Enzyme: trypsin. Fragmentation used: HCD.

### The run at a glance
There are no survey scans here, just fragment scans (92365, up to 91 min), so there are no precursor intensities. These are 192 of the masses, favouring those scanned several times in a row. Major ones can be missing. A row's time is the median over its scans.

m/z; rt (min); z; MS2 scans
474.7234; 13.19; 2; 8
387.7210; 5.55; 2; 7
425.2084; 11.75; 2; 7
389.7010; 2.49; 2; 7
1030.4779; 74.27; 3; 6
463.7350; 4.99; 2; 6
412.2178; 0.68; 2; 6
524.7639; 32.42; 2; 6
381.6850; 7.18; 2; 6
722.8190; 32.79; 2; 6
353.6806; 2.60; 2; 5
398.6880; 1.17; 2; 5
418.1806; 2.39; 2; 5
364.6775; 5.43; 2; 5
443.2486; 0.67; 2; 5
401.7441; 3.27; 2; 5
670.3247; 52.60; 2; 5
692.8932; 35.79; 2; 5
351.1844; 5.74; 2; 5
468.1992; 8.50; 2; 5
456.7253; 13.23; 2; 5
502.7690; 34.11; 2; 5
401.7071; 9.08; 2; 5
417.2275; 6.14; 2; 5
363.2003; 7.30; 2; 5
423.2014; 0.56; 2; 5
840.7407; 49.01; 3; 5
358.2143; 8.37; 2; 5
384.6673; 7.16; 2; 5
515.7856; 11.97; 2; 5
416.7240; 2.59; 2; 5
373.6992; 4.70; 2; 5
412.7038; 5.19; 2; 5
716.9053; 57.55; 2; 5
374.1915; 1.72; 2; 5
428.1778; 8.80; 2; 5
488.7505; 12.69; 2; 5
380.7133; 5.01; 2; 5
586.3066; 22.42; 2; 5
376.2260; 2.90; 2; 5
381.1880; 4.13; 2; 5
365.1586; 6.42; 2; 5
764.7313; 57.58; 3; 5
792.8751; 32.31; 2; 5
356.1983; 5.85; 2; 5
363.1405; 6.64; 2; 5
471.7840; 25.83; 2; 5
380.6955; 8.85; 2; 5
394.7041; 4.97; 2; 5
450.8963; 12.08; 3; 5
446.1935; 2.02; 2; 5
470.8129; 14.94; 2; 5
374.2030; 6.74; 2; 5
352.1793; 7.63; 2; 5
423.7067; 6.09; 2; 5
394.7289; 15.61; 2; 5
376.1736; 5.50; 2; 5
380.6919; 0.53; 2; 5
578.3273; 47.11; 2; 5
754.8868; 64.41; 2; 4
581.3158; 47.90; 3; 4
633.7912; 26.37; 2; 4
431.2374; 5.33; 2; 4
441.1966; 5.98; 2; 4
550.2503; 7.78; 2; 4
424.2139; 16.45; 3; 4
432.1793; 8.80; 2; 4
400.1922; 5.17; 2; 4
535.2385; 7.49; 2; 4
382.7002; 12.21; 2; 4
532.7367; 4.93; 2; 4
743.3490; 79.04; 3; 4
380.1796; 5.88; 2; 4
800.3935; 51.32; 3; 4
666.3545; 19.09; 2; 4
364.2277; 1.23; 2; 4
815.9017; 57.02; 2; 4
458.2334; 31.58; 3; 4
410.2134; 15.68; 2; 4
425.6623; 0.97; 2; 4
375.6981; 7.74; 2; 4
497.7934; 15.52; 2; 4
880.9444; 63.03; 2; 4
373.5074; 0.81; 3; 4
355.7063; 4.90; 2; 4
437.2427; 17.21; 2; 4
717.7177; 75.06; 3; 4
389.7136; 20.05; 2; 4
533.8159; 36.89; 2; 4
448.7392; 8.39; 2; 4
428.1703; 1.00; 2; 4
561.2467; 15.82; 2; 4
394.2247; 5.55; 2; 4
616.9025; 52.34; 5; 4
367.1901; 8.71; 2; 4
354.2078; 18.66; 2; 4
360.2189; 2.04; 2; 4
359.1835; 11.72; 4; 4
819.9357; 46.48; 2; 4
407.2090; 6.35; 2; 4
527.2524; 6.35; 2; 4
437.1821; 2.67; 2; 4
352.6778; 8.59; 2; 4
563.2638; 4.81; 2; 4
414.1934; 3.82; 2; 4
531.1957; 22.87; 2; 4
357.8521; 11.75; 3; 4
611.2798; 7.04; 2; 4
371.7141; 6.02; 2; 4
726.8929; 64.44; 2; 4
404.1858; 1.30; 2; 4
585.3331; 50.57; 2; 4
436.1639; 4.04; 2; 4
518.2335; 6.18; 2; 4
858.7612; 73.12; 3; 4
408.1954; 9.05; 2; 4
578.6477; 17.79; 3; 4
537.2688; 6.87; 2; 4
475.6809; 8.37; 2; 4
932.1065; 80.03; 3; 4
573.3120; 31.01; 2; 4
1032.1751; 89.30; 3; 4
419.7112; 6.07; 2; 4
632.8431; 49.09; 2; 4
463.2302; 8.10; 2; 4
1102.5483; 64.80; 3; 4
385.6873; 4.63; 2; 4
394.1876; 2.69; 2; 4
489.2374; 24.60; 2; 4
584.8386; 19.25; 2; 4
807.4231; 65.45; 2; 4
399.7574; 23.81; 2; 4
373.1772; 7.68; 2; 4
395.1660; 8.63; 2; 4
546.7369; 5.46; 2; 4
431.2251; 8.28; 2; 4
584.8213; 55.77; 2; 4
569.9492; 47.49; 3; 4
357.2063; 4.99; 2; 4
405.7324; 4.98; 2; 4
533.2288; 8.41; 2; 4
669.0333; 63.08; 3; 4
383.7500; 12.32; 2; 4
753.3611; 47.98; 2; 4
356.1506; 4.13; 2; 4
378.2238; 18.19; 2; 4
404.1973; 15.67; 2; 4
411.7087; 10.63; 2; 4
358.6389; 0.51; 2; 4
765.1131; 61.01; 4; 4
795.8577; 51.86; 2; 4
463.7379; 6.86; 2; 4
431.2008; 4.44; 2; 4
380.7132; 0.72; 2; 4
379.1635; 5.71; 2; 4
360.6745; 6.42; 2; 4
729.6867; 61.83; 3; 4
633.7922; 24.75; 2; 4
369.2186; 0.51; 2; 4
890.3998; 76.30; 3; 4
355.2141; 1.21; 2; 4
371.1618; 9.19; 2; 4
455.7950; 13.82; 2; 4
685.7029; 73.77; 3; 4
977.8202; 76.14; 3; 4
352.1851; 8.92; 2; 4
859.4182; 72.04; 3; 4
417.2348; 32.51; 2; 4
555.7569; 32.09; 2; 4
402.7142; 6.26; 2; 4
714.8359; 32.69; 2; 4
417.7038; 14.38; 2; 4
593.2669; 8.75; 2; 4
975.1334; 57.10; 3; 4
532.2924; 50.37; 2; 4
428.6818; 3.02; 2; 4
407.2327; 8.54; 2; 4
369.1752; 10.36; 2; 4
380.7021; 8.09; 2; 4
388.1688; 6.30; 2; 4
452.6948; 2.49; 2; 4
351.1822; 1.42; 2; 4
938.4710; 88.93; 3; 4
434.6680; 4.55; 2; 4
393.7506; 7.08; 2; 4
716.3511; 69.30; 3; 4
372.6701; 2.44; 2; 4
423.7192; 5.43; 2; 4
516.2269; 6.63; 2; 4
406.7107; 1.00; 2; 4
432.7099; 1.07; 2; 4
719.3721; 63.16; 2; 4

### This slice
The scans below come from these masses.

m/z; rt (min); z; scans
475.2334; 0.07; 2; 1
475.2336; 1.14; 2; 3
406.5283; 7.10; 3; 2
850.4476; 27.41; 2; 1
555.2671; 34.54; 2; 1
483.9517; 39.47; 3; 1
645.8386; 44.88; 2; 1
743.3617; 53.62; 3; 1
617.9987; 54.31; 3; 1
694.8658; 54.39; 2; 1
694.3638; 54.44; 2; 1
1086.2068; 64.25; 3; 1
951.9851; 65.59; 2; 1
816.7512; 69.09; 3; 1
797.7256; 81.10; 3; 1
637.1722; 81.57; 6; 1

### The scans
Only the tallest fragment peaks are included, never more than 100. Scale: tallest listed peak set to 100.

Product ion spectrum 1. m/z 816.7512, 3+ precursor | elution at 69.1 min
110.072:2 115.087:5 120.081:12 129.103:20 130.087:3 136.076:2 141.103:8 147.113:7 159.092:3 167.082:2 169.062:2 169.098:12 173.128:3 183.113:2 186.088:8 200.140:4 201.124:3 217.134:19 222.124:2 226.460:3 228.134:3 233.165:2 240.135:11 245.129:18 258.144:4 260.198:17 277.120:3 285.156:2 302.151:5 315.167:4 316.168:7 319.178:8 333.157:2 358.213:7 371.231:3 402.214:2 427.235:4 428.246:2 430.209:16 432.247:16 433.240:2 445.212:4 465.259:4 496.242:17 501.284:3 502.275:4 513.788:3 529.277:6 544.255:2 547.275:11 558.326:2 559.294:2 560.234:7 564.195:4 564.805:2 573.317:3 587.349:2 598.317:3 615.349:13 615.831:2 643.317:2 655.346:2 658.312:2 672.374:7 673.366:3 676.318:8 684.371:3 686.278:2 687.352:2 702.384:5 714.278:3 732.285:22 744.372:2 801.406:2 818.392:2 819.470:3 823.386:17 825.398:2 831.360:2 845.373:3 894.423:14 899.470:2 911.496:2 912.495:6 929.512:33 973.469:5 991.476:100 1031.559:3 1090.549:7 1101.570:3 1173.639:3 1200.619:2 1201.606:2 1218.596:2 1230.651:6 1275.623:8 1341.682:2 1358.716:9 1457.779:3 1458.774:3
Potential peptides:
- KEPFISLNPFGQVPAFEDGDLK, 0.99
Fragment annotation: 120.081 is Imm-F, 129.103 is y1-H2O, 130.087 is y1-NH3, 147.113 is y1, 169.098 is b3-H2O^2+, 173.128 is internal IS-CO, 183.113 is internal IS-H2O, 186.088 is internal GQ, 200.140 is internal LN-CO, 201.124 is internal IS, 217.134 is internal PF-CO, 228.134 is internal LN, 240.135 is b2-H2O, 245.129 is internal PF, 258.144 is b2, 260.198 is y2, 277.120 is internal FE, 285.156 is internal GQV, 302.151 is internal PFG, 315.167 is internal SLN, 316.168 is internal PAF, 333.157 is internal FGQ, 358.213 is internal PFI, 430.209 is internal PFGQ, 432.247 is y4, 445.212 is internal PAFE, 465.259 is b8^2+, 496.242 is y9^2+, 513.788 is b9^2+, 529.277 is internal PFGQV, 547.275 is y5, 560.234 is internal PAFED, 615.349 is b5, 615.831 is b11^2+, 658.312 is y6-H2O, 672.374 is internal PFISLN, 676.318 is y6, 684.371 is b6-H2O, 702.384 is b6, 823.386 is y7, 894.423 is y8, 911.496 is b8-H2O, 912.495 is b8-NH3, 929.512 is b8, 973.469 is y9-H2O, 991.476 is y9, 1090.549 is y10, 1173.639 is b10, 1218.596 is y11, 1230.651 is b11, 1275.623 is y12, 1341.682 is b12-NH3, 1358.716 is b12, 1457.779 is b13, 1458.774 is b13 isotope

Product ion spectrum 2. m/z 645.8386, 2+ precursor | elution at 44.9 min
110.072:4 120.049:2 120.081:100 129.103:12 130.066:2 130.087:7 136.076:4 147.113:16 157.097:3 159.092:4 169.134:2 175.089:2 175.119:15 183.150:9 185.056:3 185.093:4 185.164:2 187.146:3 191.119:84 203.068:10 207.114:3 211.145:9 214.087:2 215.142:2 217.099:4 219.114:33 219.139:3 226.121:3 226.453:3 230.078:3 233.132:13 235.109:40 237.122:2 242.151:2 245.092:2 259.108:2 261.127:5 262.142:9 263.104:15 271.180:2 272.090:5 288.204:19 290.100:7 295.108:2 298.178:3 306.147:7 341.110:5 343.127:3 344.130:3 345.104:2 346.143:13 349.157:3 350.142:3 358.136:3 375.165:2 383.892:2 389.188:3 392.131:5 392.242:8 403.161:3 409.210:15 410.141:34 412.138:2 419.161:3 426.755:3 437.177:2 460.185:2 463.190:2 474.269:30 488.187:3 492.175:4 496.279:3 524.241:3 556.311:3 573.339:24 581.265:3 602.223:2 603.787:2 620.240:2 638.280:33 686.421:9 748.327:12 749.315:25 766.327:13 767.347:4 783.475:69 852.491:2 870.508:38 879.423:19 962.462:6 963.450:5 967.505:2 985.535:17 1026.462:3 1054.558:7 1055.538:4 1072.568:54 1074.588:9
Potential peptides:
- AFSDSPIVGEIR, 0.99
Fragment annotation: 120.081 is Imm-F, 129.103 is internal VG-CO, 157.097 is internal VG, 175.119 is y1, 183.150 is internal PI-CO, 185.056 is internal SD-H2O, 185.093 is internal SP, 191.119 is a2, 203.068 is internal SD, 207.114 is internal FS-CO, 211.145 is internal PI, 217.099 is internal FS-H2O, 219.114 is b2, 235.109 is internal FS, 271.180 is y2-NH3, 272.090 is internal SDS-H2O, 288.204 is y2, 290.100 is internal SDS, 298.178 is internal SPI, 306.147 is b3, 392.242 is y7^2+, 403.161 is b4-H2O, 426.755 is y8-H2O^2+, 474.269 is y4, 496.279 is internal PIVGE, 556.311 is y5-NH3, 573.339 is y5, 686.421 is y6, 783.475 is y7, 852.491 is y8-H2O, 870.508 is y8, 985.535 is y9, 1054.558 is y10-H2O, 1055.538 is y10-NH3, 1072.568 is y10
Looks chimeric with: DFM[+15.9949]IQGGDFDK (2+, m/z 644.78): 147.113 is y1, 262.142 is y2, 263.104 is b2, 409.210 is y3, 410.141 is b3, 524.241 is y4, 638.280 is y6, 879.423 is y8, 1026.462 is y9

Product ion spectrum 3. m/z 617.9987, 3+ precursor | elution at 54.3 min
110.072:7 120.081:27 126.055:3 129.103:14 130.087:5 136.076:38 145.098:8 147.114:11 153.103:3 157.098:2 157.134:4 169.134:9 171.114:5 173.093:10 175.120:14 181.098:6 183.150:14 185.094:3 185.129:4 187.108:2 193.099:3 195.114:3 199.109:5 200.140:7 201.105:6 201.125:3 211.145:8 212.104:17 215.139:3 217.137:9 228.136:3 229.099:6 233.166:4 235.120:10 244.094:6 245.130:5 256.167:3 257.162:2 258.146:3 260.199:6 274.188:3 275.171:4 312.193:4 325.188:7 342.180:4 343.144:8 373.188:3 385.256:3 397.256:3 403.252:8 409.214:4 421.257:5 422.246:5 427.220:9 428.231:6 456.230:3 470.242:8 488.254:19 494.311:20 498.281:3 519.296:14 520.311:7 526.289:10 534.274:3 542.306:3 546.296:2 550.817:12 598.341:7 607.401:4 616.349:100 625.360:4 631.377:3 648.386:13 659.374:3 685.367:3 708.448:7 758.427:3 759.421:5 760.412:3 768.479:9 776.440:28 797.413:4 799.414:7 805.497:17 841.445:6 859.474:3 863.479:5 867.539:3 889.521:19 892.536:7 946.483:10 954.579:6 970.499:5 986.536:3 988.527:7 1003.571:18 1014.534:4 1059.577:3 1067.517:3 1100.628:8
Potential peptides:
- PLTDVVDGYSPTLPHLK, 0.99
Fragment annotation: 110.072 is Imm-H, 129.103 is y1-H2O, 130.087 is y1-NH3, 136.076 is Imm-Y, 147.114 is y1, 183.150 is a2, 211.145 is b2, 260.199 is y2, 312.193 is b3, 397.256 is y3, 403.252 is y7^2+, 409.214 is b4-H2O, 427.220 is b4, 494.311 is y4, 519.296 is y9-H2O^2+, 526.289 is b5, 607.401 is y5, 625.360 is b6, 708.448 is y6, 797.413 is b8, 805.497 is y7, 892.536 is y8

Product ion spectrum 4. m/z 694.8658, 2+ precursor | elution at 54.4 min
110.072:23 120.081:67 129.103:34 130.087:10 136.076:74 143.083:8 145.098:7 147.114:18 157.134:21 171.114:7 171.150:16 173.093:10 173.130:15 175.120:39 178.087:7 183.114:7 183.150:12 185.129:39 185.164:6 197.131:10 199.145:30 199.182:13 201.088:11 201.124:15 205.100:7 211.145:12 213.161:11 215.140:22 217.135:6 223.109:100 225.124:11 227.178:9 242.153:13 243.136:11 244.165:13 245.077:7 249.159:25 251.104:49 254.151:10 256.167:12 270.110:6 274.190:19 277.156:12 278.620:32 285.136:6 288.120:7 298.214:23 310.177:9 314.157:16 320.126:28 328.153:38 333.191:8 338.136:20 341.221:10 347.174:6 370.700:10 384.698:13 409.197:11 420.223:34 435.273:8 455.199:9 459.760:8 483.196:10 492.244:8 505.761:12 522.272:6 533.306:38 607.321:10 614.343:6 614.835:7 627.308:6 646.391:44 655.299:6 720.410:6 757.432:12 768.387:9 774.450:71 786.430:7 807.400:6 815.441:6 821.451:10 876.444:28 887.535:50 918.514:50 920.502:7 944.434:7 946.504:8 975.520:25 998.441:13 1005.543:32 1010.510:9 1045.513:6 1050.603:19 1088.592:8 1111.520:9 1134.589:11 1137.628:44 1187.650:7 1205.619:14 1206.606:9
Potential peptides:
- SYSYLQLISSAR with an M+1 precursor, 0.99
Fragment annotation: 136.076 is Imm-Y, 175.120 is y1, 223.109 is a2, 251.104 is b2, 320.126 is b3-H2O, 333.191 is y3, 338.136 is b3, 420.223 is y4, 483.196 is b4-H2O, 492.244 is internal SYLQ, 533.306 is y5, 646.391 is y6, 757.432 is y7-NH3, 774.450 is y7, 887.535 is y8, 1050.603 is y9, 1137.628 is y10

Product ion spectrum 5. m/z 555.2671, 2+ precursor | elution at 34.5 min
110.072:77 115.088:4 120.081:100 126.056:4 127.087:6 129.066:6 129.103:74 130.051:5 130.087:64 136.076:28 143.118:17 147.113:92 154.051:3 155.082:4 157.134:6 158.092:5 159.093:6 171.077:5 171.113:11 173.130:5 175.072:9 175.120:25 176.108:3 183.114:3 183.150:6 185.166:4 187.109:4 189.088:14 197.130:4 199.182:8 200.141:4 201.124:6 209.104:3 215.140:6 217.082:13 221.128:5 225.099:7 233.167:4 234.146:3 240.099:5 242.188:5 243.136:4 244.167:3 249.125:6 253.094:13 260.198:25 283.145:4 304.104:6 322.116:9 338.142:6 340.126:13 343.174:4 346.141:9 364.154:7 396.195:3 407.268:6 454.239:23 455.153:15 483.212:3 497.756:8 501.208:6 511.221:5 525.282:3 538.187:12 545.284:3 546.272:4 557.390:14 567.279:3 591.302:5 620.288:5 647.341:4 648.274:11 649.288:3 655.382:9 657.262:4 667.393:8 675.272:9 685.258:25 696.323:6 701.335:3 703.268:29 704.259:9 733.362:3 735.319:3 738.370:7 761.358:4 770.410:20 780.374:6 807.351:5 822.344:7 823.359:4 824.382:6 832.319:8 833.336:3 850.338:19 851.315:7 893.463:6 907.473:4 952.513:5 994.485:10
Potential peptides:
- DSHDTFFLK, 0.99
Fragment annotation: 110.072 is Imm-H, 120.081 is Imm-F, 129.103 is y1-H2O, 130.087 is y1-NH3, 147.113 is y1, 175.072 is a2, 189.088 is internal DT-CO, 217.082 is internal DT, 221.128 is internal TF-CO, 225.099 is internal SH, 242.188 is y2-H2O, 249.125 is internal TF, 253.094 is internal HD, 260.198 is y2, 322.116 is b3-H2O, 340.126 is b3, 346.141 is internal DTF-H2O, 364.154 is internal DTF, 396.195 is internal TFF, 407.268 is y3, 454.239 is y7^2+, 455.153 is b4, 497.756 is y8^2+, 501.208 is internal HDTF, 511.221 is internal DTFF, 538.187 is b5-H2O, 655.382 is y5, 675.272 is a6, 685.258 is b6-H2O, 703.268 is b6, 770.410 is y6, 822.344 is a7, 832.319 is b7-H2O, 850.338 is b7, 907.473 is y7

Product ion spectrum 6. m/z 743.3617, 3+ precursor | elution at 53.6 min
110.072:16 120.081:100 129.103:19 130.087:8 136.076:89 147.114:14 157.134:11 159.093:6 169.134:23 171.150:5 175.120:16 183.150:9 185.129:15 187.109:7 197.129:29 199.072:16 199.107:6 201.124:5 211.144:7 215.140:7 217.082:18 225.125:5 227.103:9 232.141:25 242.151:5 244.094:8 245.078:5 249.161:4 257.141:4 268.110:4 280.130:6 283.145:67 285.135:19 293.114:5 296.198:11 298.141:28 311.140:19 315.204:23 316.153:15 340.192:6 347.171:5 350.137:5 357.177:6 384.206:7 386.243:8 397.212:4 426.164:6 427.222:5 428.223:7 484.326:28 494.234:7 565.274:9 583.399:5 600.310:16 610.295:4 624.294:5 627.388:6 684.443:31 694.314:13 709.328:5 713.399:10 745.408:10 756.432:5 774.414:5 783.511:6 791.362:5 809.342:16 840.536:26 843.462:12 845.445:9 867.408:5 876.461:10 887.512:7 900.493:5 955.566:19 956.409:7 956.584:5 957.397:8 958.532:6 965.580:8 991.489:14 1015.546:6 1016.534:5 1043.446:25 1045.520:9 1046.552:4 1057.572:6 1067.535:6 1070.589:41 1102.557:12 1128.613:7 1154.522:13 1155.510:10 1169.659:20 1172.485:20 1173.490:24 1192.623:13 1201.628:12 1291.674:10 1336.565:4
Potential peptides:
- SGTFTTDVQYADVSELQAPAK, 0.90
Fragment annotation: 120.081 is Imm-F, 129.103 is y1-H2O, 130.087 is y1-NH3, 136.076 is Imm-Y, 147.114 is y1, 201.124 is y2-NH3, 298.141 is internal TDV-H2O, 315.204 is y3, 316.153 is internal TDV, 350.137 is internal YAD, 386.243 is y4, 494.234 is b5, 627.388 is y6, 756.432 is y7, 791.362 is b8-H2O, 843.462 is y8, 1057.572 is y10, 1128.613 is y11, 1154.522 is b11-NH3, 1291.674 is y12
Looks chimeric with: LAFYDYIGNNPAK (2+, m/z 743.37): 185.129 is b2, 610.295 is b5, 713.399 is y7, 876.461 is y8, 991.489 is y9

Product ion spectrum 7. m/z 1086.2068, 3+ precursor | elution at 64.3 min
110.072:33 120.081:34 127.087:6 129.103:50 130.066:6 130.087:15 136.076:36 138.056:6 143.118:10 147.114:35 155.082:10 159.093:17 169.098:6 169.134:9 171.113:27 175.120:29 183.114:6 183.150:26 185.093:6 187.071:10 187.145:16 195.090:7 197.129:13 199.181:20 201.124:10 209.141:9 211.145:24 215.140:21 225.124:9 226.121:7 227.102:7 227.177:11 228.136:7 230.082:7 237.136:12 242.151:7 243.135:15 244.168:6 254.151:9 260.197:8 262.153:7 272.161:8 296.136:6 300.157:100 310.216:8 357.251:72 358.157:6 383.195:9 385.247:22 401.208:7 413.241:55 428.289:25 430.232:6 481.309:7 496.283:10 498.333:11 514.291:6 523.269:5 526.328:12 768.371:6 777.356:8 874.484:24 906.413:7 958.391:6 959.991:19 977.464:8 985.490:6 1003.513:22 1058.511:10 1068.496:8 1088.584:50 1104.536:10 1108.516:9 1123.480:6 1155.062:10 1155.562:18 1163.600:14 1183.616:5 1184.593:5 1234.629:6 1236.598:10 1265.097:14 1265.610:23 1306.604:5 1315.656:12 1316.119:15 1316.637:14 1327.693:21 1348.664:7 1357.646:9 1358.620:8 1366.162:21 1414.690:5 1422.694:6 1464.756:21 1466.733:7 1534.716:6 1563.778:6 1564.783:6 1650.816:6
Potential peptides:
- IGELLTTGYTSDSPGNSVHGSSSFSSFLAPIK, 0.50
- IGELITTGYTSDSPGNSVHGSSSFSSFLAPIK, 0.50
Fragment annotation for the first candidate: 110.072 is Imm-H, 120.081 is Imm-F, 127.087 is internal PG-CO, 129.103 is y1-H2O, 130.087 is y1-NH3, 136.076 is Imm-Y, 143.118 is a2, 147.114 is y1, 155.082 is internal PG, 169.098 is internal AP, 171.113 is b2, 183.150 is internal PI-CO, 185.093 is internal SP, 187.071 is internal GE, 187.145 is internal LT-CO, 195.090 is internal HG, 197.129 is internal LT-H2O, 199.181 is internal LL-CO, 209.141 is internal VH-CO, 211.145 is internal PI, 215.140 is internal LT, 225.124 is internal EL-H2O, 227.177 is internal LL, 237.136 is internal VH, 243.135 is internal EL, 260.197 is y2, 272.161 is a3, 300.157 is b3, 357.251 is y3, 385.247 is a4, 413.241 is b4, 428.289 is y4, 496.283 is y9-H2O^2+, 498.333 is a5, 526.328 is b5, 959.991 is y19^2+, 1003.513 is y20^2+, 1104.536 is y22^2+, 1155.062 is y23^2+, 1155.562 is y23^2+ isotope, 1236.598 is y24^2+, 1265.097 is y25^2+, 1327.693 is y13, 1357.646 is y27-NH3^2+, 1358.620 is b27^2+, 1366.162 is y27^2+, 1422.694 is y28^2+, 1464.756 is y14

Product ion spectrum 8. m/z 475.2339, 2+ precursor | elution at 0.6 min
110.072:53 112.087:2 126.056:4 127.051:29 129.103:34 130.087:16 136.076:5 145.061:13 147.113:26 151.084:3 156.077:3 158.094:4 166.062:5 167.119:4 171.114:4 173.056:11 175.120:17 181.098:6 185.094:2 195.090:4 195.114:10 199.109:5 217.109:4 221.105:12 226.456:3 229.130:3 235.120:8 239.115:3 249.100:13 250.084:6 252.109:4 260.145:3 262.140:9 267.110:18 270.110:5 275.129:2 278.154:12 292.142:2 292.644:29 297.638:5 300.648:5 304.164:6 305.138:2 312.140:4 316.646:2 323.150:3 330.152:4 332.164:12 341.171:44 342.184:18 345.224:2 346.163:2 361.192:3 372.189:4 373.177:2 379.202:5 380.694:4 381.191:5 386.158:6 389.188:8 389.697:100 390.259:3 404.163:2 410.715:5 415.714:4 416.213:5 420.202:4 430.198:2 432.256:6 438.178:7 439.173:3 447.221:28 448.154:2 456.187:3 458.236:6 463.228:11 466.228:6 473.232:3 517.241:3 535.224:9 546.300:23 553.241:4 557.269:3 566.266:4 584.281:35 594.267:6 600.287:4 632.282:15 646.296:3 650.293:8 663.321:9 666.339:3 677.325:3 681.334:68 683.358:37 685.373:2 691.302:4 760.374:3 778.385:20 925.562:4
Potential peptides:
- EHHNSVAR, 0.99
Fragment annotation: 110.072 is Imm-H, 112.087 is Imm-R-NH3, 158.094 is y1-NH3, 175.120 is y1, 229.130 is y2-NH3, 239.115 is a2, 249.100 is b2-H2O, 267.110 is b2, 342.184 is y6^2+, 345.224 is y3, 372.189 is internal NSVA, 386.158 is b3-H2O, 404.163 is b3, 410.715 is y7^2+, 432.256 is y4, 466.228 is p-H2O^2+, 546.300 is y5, 666.339 is y6-NH3, 683.358 is y6
Looks chimeric with: GDPPHGQDK (2+, m/z 475.72): 147.113 is y1, 173.056 is b2, 262.140 is y2, 270.110 is b3, 447.221 is y4, 584.281 is y5, 681.334 is y6, 778.385 is y7

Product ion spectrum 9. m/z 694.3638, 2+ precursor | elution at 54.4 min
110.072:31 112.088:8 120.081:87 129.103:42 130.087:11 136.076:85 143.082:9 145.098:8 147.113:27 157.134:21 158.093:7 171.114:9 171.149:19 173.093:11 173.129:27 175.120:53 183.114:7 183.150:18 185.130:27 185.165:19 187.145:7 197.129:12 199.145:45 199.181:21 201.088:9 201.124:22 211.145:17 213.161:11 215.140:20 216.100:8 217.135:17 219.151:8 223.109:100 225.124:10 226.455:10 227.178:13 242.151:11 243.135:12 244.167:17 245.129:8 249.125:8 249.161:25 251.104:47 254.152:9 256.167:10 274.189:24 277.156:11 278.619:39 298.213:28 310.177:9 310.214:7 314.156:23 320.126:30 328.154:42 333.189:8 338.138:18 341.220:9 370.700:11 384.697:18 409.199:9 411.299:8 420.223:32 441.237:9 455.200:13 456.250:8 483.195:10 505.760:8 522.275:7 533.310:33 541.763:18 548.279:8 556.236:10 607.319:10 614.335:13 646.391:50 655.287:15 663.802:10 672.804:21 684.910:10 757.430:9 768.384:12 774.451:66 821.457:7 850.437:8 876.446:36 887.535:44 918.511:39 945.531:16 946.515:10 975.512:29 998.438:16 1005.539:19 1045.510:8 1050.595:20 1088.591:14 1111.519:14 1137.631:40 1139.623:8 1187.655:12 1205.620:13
Potential peptides:
- SYSYLQLISSAR, 0.99
Fragment annotation: 112.088 is Imm-R-NH3, 136.076 is Imm-Y, 158.093 is y1-NH3, 175.120 is y1, 223.109 is a2, 251.104 is b2, 320.126 is b3-H2O, 333.189 is y3, 338.138 is b3, 420.223 is y4, 483.195 is b4-H2O, 533.310 is y5, 646.391 is y6, 757.430 is y7-NH3, 774.451 is y7, 887.535 is y8, 1050.595 is y9, 1137.631 is y10
Looks chimeric with: VVVIVGTITDDVR (2+, m/z 693.40): 199.145 is b2, 274.189 is y2, 298.213 is b3, 411.299 is b4, 876.446 is y8, 975.512 is y9

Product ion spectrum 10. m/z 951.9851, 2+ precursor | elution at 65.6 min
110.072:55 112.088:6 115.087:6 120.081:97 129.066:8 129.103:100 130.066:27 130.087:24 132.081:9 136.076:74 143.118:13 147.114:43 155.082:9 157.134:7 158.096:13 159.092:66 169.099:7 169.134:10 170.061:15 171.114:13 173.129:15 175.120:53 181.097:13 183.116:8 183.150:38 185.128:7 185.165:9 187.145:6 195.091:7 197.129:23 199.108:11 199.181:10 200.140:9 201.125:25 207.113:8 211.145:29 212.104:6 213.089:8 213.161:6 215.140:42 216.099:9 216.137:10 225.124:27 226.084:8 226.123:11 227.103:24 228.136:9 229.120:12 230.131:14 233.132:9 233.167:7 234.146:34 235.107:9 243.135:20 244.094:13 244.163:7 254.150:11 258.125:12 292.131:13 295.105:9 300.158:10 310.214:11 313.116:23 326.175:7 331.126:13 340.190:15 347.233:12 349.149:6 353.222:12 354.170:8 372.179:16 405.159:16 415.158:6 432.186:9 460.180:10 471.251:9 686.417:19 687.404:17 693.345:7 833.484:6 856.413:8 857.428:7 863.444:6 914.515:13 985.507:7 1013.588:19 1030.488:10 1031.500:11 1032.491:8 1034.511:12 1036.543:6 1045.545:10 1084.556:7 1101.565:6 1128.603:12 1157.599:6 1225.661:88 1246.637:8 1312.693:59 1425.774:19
Potential peptides:
- ENSFLSPDVNLQELAAR, 0.99
Fragment annotation: 112.088 is Imm-R-NH3, 120.081 is Imm-F, 175.120 is y1, 216.099 is a2, 226.084 is b2-H2O, 244.094 is b2, 313.116 is b3-H2O, 331.126 is b3, 460.180 is b4-H2O, 914.515 is y8, 1013.588 is y9, 1128.603 is y10, 1225.661 is y11, 1312.693 is y12, 1425.774 is y13

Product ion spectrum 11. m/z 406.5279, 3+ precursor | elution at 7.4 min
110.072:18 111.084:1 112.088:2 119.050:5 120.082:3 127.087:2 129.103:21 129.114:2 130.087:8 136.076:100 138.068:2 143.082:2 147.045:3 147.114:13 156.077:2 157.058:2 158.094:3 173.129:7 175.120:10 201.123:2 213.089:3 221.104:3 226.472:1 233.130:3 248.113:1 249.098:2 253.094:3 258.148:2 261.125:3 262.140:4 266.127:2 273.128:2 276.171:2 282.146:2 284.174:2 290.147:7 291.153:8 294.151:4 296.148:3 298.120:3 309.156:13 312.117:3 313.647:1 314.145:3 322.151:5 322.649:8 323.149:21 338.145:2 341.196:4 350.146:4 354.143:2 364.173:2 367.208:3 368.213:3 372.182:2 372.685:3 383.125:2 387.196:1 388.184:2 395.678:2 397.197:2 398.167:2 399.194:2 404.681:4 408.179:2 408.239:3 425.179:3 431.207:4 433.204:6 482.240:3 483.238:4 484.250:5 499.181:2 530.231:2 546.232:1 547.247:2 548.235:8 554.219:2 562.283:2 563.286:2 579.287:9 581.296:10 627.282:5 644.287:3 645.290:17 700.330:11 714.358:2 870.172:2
Potential peptides: no peptide assigned

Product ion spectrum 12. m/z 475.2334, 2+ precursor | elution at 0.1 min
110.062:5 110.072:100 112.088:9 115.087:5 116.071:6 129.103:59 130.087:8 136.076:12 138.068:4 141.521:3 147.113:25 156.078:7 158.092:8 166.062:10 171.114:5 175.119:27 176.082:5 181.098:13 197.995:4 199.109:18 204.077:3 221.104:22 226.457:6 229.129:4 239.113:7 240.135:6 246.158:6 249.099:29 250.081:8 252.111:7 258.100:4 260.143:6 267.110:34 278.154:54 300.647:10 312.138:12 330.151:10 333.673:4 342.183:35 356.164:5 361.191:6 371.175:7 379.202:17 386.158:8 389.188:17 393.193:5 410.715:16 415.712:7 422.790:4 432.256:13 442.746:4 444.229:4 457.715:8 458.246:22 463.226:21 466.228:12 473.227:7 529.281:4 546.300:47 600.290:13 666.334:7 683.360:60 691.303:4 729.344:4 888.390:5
Same precursor as scan 8. The peaks in common include scan 8's b2, y1, y4, y5, y6, y6^2+ and y7^2+.
Potential peptides:
- EHHNSVAR, 0.99
Fragment annotation: 110.072 is Imm-H, 112.088 is Imm-R-NH3, 158.092 is y1-NH3, 171.114 is internal VA, 175.119 is y1, 229.129 is y2-NH3, 239.113 is a2, 246.158 is y2, 249.099 is b2-H2O, 252.111 is internal HN, 267.110 is b2, 333.673 is y6-NH3^2+, 342.183 is y6^2+, 386.158 is b3-H2O, 410.715 is y7^2+, 432.256 is y4, 466.228 is p-H2O^2+, 529.281 is y5-NH3, 546.300 is y5, 666.334 is y6-NH3, 683.360 is y6

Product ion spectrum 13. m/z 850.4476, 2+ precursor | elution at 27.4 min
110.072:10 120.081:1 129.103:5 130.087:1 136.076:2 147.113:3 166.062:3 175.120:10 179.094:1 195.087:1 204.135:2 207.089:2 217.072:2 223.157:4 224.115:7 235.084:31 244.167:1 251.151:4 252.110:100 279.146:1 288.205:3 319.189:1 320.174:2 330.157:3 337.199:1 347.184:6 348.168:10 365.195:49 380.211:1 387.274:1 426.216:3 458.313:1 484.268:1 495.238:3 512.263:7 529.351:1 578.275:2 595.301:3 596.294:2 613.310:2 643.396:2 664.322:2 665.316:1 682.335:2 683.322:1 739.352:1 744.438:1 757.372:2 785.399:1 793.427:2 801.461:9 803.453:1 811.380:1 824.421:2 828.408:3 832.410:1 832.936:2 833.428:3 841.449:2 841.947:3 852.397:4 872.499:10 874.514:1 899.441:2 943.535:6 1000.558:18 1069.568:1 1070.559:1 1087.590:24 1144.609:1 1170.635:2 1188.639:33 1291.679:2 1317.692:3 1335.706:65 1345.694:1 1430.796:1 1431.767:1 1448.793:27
Potential peptides:
- NHIFTSGAAGTNAAVIR, 0.99
Fragment annotation: 110.072 is Imm-H, 120.081 is Imm-F, 175.120 is y1, 223.157 is internal HI-CO, 224.115 is a2, 235.084 is b2-NH3, 251.151 is internal HI, 252.110 is b2, 288.205 is y2, 337.199 is a3, 347.184 is b3-H2O, 348.168 is b3-NH3, 365.195 is b3, 387.274 is y3, 458.313 is y4, 484.268 is a4, 495.238 is b4-NH3, 512.263 is b4, 529.351 is y5, 595.301 is b5-H2O, 613.310 is b5, 643.396 is y6, 682.335 is b6-H2O, 683.322 is b6-NH3, 739.352 is b7-H2O, 744.438 is y7, 757.372 is b7, 793.427 is y16^2+, 801.461 is y8, 811.380 is b8-NH3, 828.408 is b8, 841.449 is p-H2O^2+, 841.947 is p-H2O^2+ isotope, 872.499 is y9, 899.441 is b9, 943.535 is y10, 1000.558 is y11, 1070.559 is y12-NH3, 1087.590 is y12, 1170.635 is y13-H2O, 1188.639 is y13, 1317.692 is y14-H2O, 1335.706 is y14, 1431.767 is y15-NH3, 1448.793 is y15

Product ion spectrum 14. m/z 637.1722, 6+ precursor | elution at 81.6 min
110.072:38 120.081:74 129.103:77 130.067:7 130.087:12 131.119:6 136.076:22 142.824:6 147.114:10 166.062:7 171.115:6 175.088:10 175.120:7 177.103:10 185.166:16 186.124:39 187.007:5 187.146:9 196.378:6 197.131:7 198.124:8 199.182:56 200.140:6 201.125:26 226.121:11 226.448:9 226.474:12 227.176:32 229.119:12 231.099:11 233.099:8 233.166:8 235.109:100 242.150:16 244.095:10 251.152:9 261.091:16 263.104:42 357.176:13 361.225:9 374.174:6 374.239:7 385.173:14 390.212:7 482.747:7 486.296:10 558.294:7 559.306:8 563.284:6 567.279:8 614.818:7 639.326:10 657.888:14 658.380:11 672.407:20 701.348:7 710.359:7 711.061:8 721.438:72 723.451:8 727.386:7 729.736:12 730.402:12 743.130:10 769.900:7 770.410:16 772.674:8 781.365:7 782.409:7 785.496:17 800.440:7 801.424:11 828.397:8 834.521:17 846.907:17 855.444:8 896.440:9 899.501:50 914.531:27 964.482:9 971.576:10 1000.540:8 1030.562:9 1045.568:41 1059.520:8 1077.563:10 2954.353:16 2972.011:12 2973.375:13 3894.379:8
Potential peptides:
- DFIQDIGEKIEETIGFGKPTADVTEIHIPHINLK, 0.90
Fragment annotation: 110.072 is Imm-H, 120.081 is Imm-F, 129.103 is y1-H2O, 130.087 is y1-NH3, 147.114 is y1, 235.109 is a2, 263.104 is b2, 357.176 is internal IQD, 361.225 is y6^2+, 374.239 is y3, 385.173 is internal PTAD, 390.212 is internal GFGK, 486.296 is y8^2+, 657.888 is y11^2+, 721.438 is y6, 729.736 is y20^3+, 800.440 is y14^2+, 834.521 is y7, 899.501 is y16^2+, 971.576 is y8

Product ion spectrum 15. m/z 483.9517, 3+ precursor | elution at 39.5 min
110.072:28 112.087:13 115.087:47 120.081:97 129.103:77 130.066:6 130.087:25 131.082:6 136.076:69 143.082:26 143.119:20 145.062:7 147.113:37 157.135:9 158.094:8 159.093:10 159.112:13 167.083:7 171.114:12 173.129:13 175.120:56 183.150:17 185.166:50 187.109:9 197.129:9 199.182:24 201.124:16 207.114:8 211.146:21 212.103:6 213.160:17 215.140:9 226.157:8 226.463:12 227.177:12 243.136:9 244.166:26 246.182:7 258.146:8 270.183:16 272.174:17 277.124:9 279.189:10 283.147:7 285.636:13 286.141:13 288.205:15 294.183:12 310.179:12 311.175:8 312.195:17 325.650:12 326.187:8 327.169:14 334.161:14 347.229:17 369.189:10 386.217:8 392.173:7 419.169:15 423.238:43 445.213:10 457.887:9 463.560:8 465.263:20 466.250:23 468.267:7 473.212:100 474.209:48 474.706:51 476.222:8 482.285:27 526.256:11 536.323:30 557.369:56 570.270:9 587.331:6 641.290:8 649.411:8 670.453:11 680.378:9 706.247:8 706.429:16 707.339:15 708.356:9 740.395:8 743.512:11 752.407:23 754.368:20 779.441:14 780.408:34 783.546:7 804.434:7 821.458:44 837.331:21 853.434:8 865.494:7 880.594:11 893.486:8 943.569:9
Potential peptides:
- SRDNPPLLPLTVK, 0.99
Fragment annotation: 112.087 is Imm-R-NH3, 129.103 is y1-H2O, 130.087 is y1-NH3, 147.113 is y1, 246.182 is y2, 270.183 is y5-H2O^2+, 277.124 is b5-NH3^2+, 279.189 is y5^2+, 285.636 is b5^2+, 294.183 is internal PLT-H2O, 312.195 is internal PLT, 325.650 is b6-NH3^2+, 334.161 is b6^2+, 347.229 is y3, 473.212 is b4, 557.369 is y5, 570.270 is b5, 670.453 is y6, 752.407 is a7, 780.408 is b7, 783.546 is y7, 865.494 is a8, 880.594 is y8, 893.486 is b8

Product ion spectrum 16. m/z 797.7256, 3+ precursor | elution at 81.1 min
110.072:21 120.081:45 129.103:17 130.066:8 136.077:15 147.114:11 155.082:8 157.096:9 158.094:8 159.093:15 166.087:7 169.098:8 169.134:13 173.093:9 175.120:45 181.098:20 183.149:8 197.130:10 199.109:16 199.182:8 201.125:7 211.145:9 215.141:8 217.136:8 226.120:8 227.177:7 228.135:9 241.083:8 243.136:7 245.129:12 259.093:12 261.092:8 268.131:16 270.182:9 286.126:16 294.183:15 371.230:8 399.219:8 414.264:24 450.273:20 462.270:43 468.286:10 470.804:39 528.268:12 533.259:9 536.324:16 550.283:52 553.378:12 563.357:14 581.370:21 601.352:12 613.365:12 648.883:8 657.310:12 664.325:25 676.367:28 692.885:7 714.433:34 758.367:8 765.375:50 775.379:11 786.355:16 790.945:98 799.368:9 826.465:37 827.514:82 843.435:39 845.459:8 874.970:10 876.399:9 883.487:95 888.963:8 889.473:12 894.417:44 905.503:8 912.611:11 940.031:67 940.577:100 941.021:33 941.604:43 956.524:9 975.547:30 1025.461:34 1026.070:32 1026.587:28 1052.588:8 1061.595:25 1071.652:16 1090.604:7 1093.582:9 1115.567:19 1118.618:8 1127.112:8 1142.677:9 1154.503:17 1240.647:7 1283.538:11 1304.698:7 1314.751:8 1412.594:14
Potential peptides:
- VGLPTIPSTIEEEMETNPFMR, 0.99
Fragment annotation: 120.081 is Imm-F, 129.103 is a2, 157.096 is b2, 158.094 is y1-NH3, 175.120 is y1, 270.182 is b3, 450.273 is b5-H2O, 468.286 is b5, 528.268 is internal PSTIE, 533.259 is y4-NH3, 550.283 is y4, 563.357 is b6-H2O, 581.370 is b6, 657.310 is internal PSTIEE, 664.325 is y5, 765.375 is y6, 876.399 is y7-H2O, 894.417 is y7, 1025.461 is y8, 1154.503 is y9, 1283.538 is y10, 1412.594 is y11

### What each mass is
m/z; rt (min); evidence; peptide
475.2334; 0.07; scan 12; EHHNSVAR
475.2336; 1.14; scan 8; EHHNSVAR
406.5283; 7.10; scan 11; unassigned
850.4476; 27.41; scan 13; NHIFTSGAAGTNAAVIR
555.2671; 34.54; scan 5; DSHDTFFLK
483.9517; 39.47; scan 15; SRDNPPLLPLTVK
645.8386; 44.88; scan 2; AFSDSPIVGEIR
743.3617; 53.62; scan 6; SGTFTTDVQYADVSELQAPAK
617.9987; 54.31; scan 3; PLTDVVDGYSPTLPHLK
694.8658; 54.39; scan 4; SYSYLQLISSAR with an M+1 precursor
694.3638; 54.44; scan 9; SYSYLQLISSAR
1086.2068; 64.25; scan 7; IGELLTTGYTSDSPGNSVHGSSSFSSFLAPIK (I or L uncertain)
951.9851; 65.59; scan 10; ENSFLSPDVNLQELAAR
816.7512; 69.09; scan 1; KEPFISLNPFGQVPAFEDGDLK
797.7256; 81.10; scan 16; VGLPTIPSTIEEEMETNPFMR
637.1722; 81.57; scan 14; DFIQDIGEKIEETIGFGKPTADVTEIHIPHINLK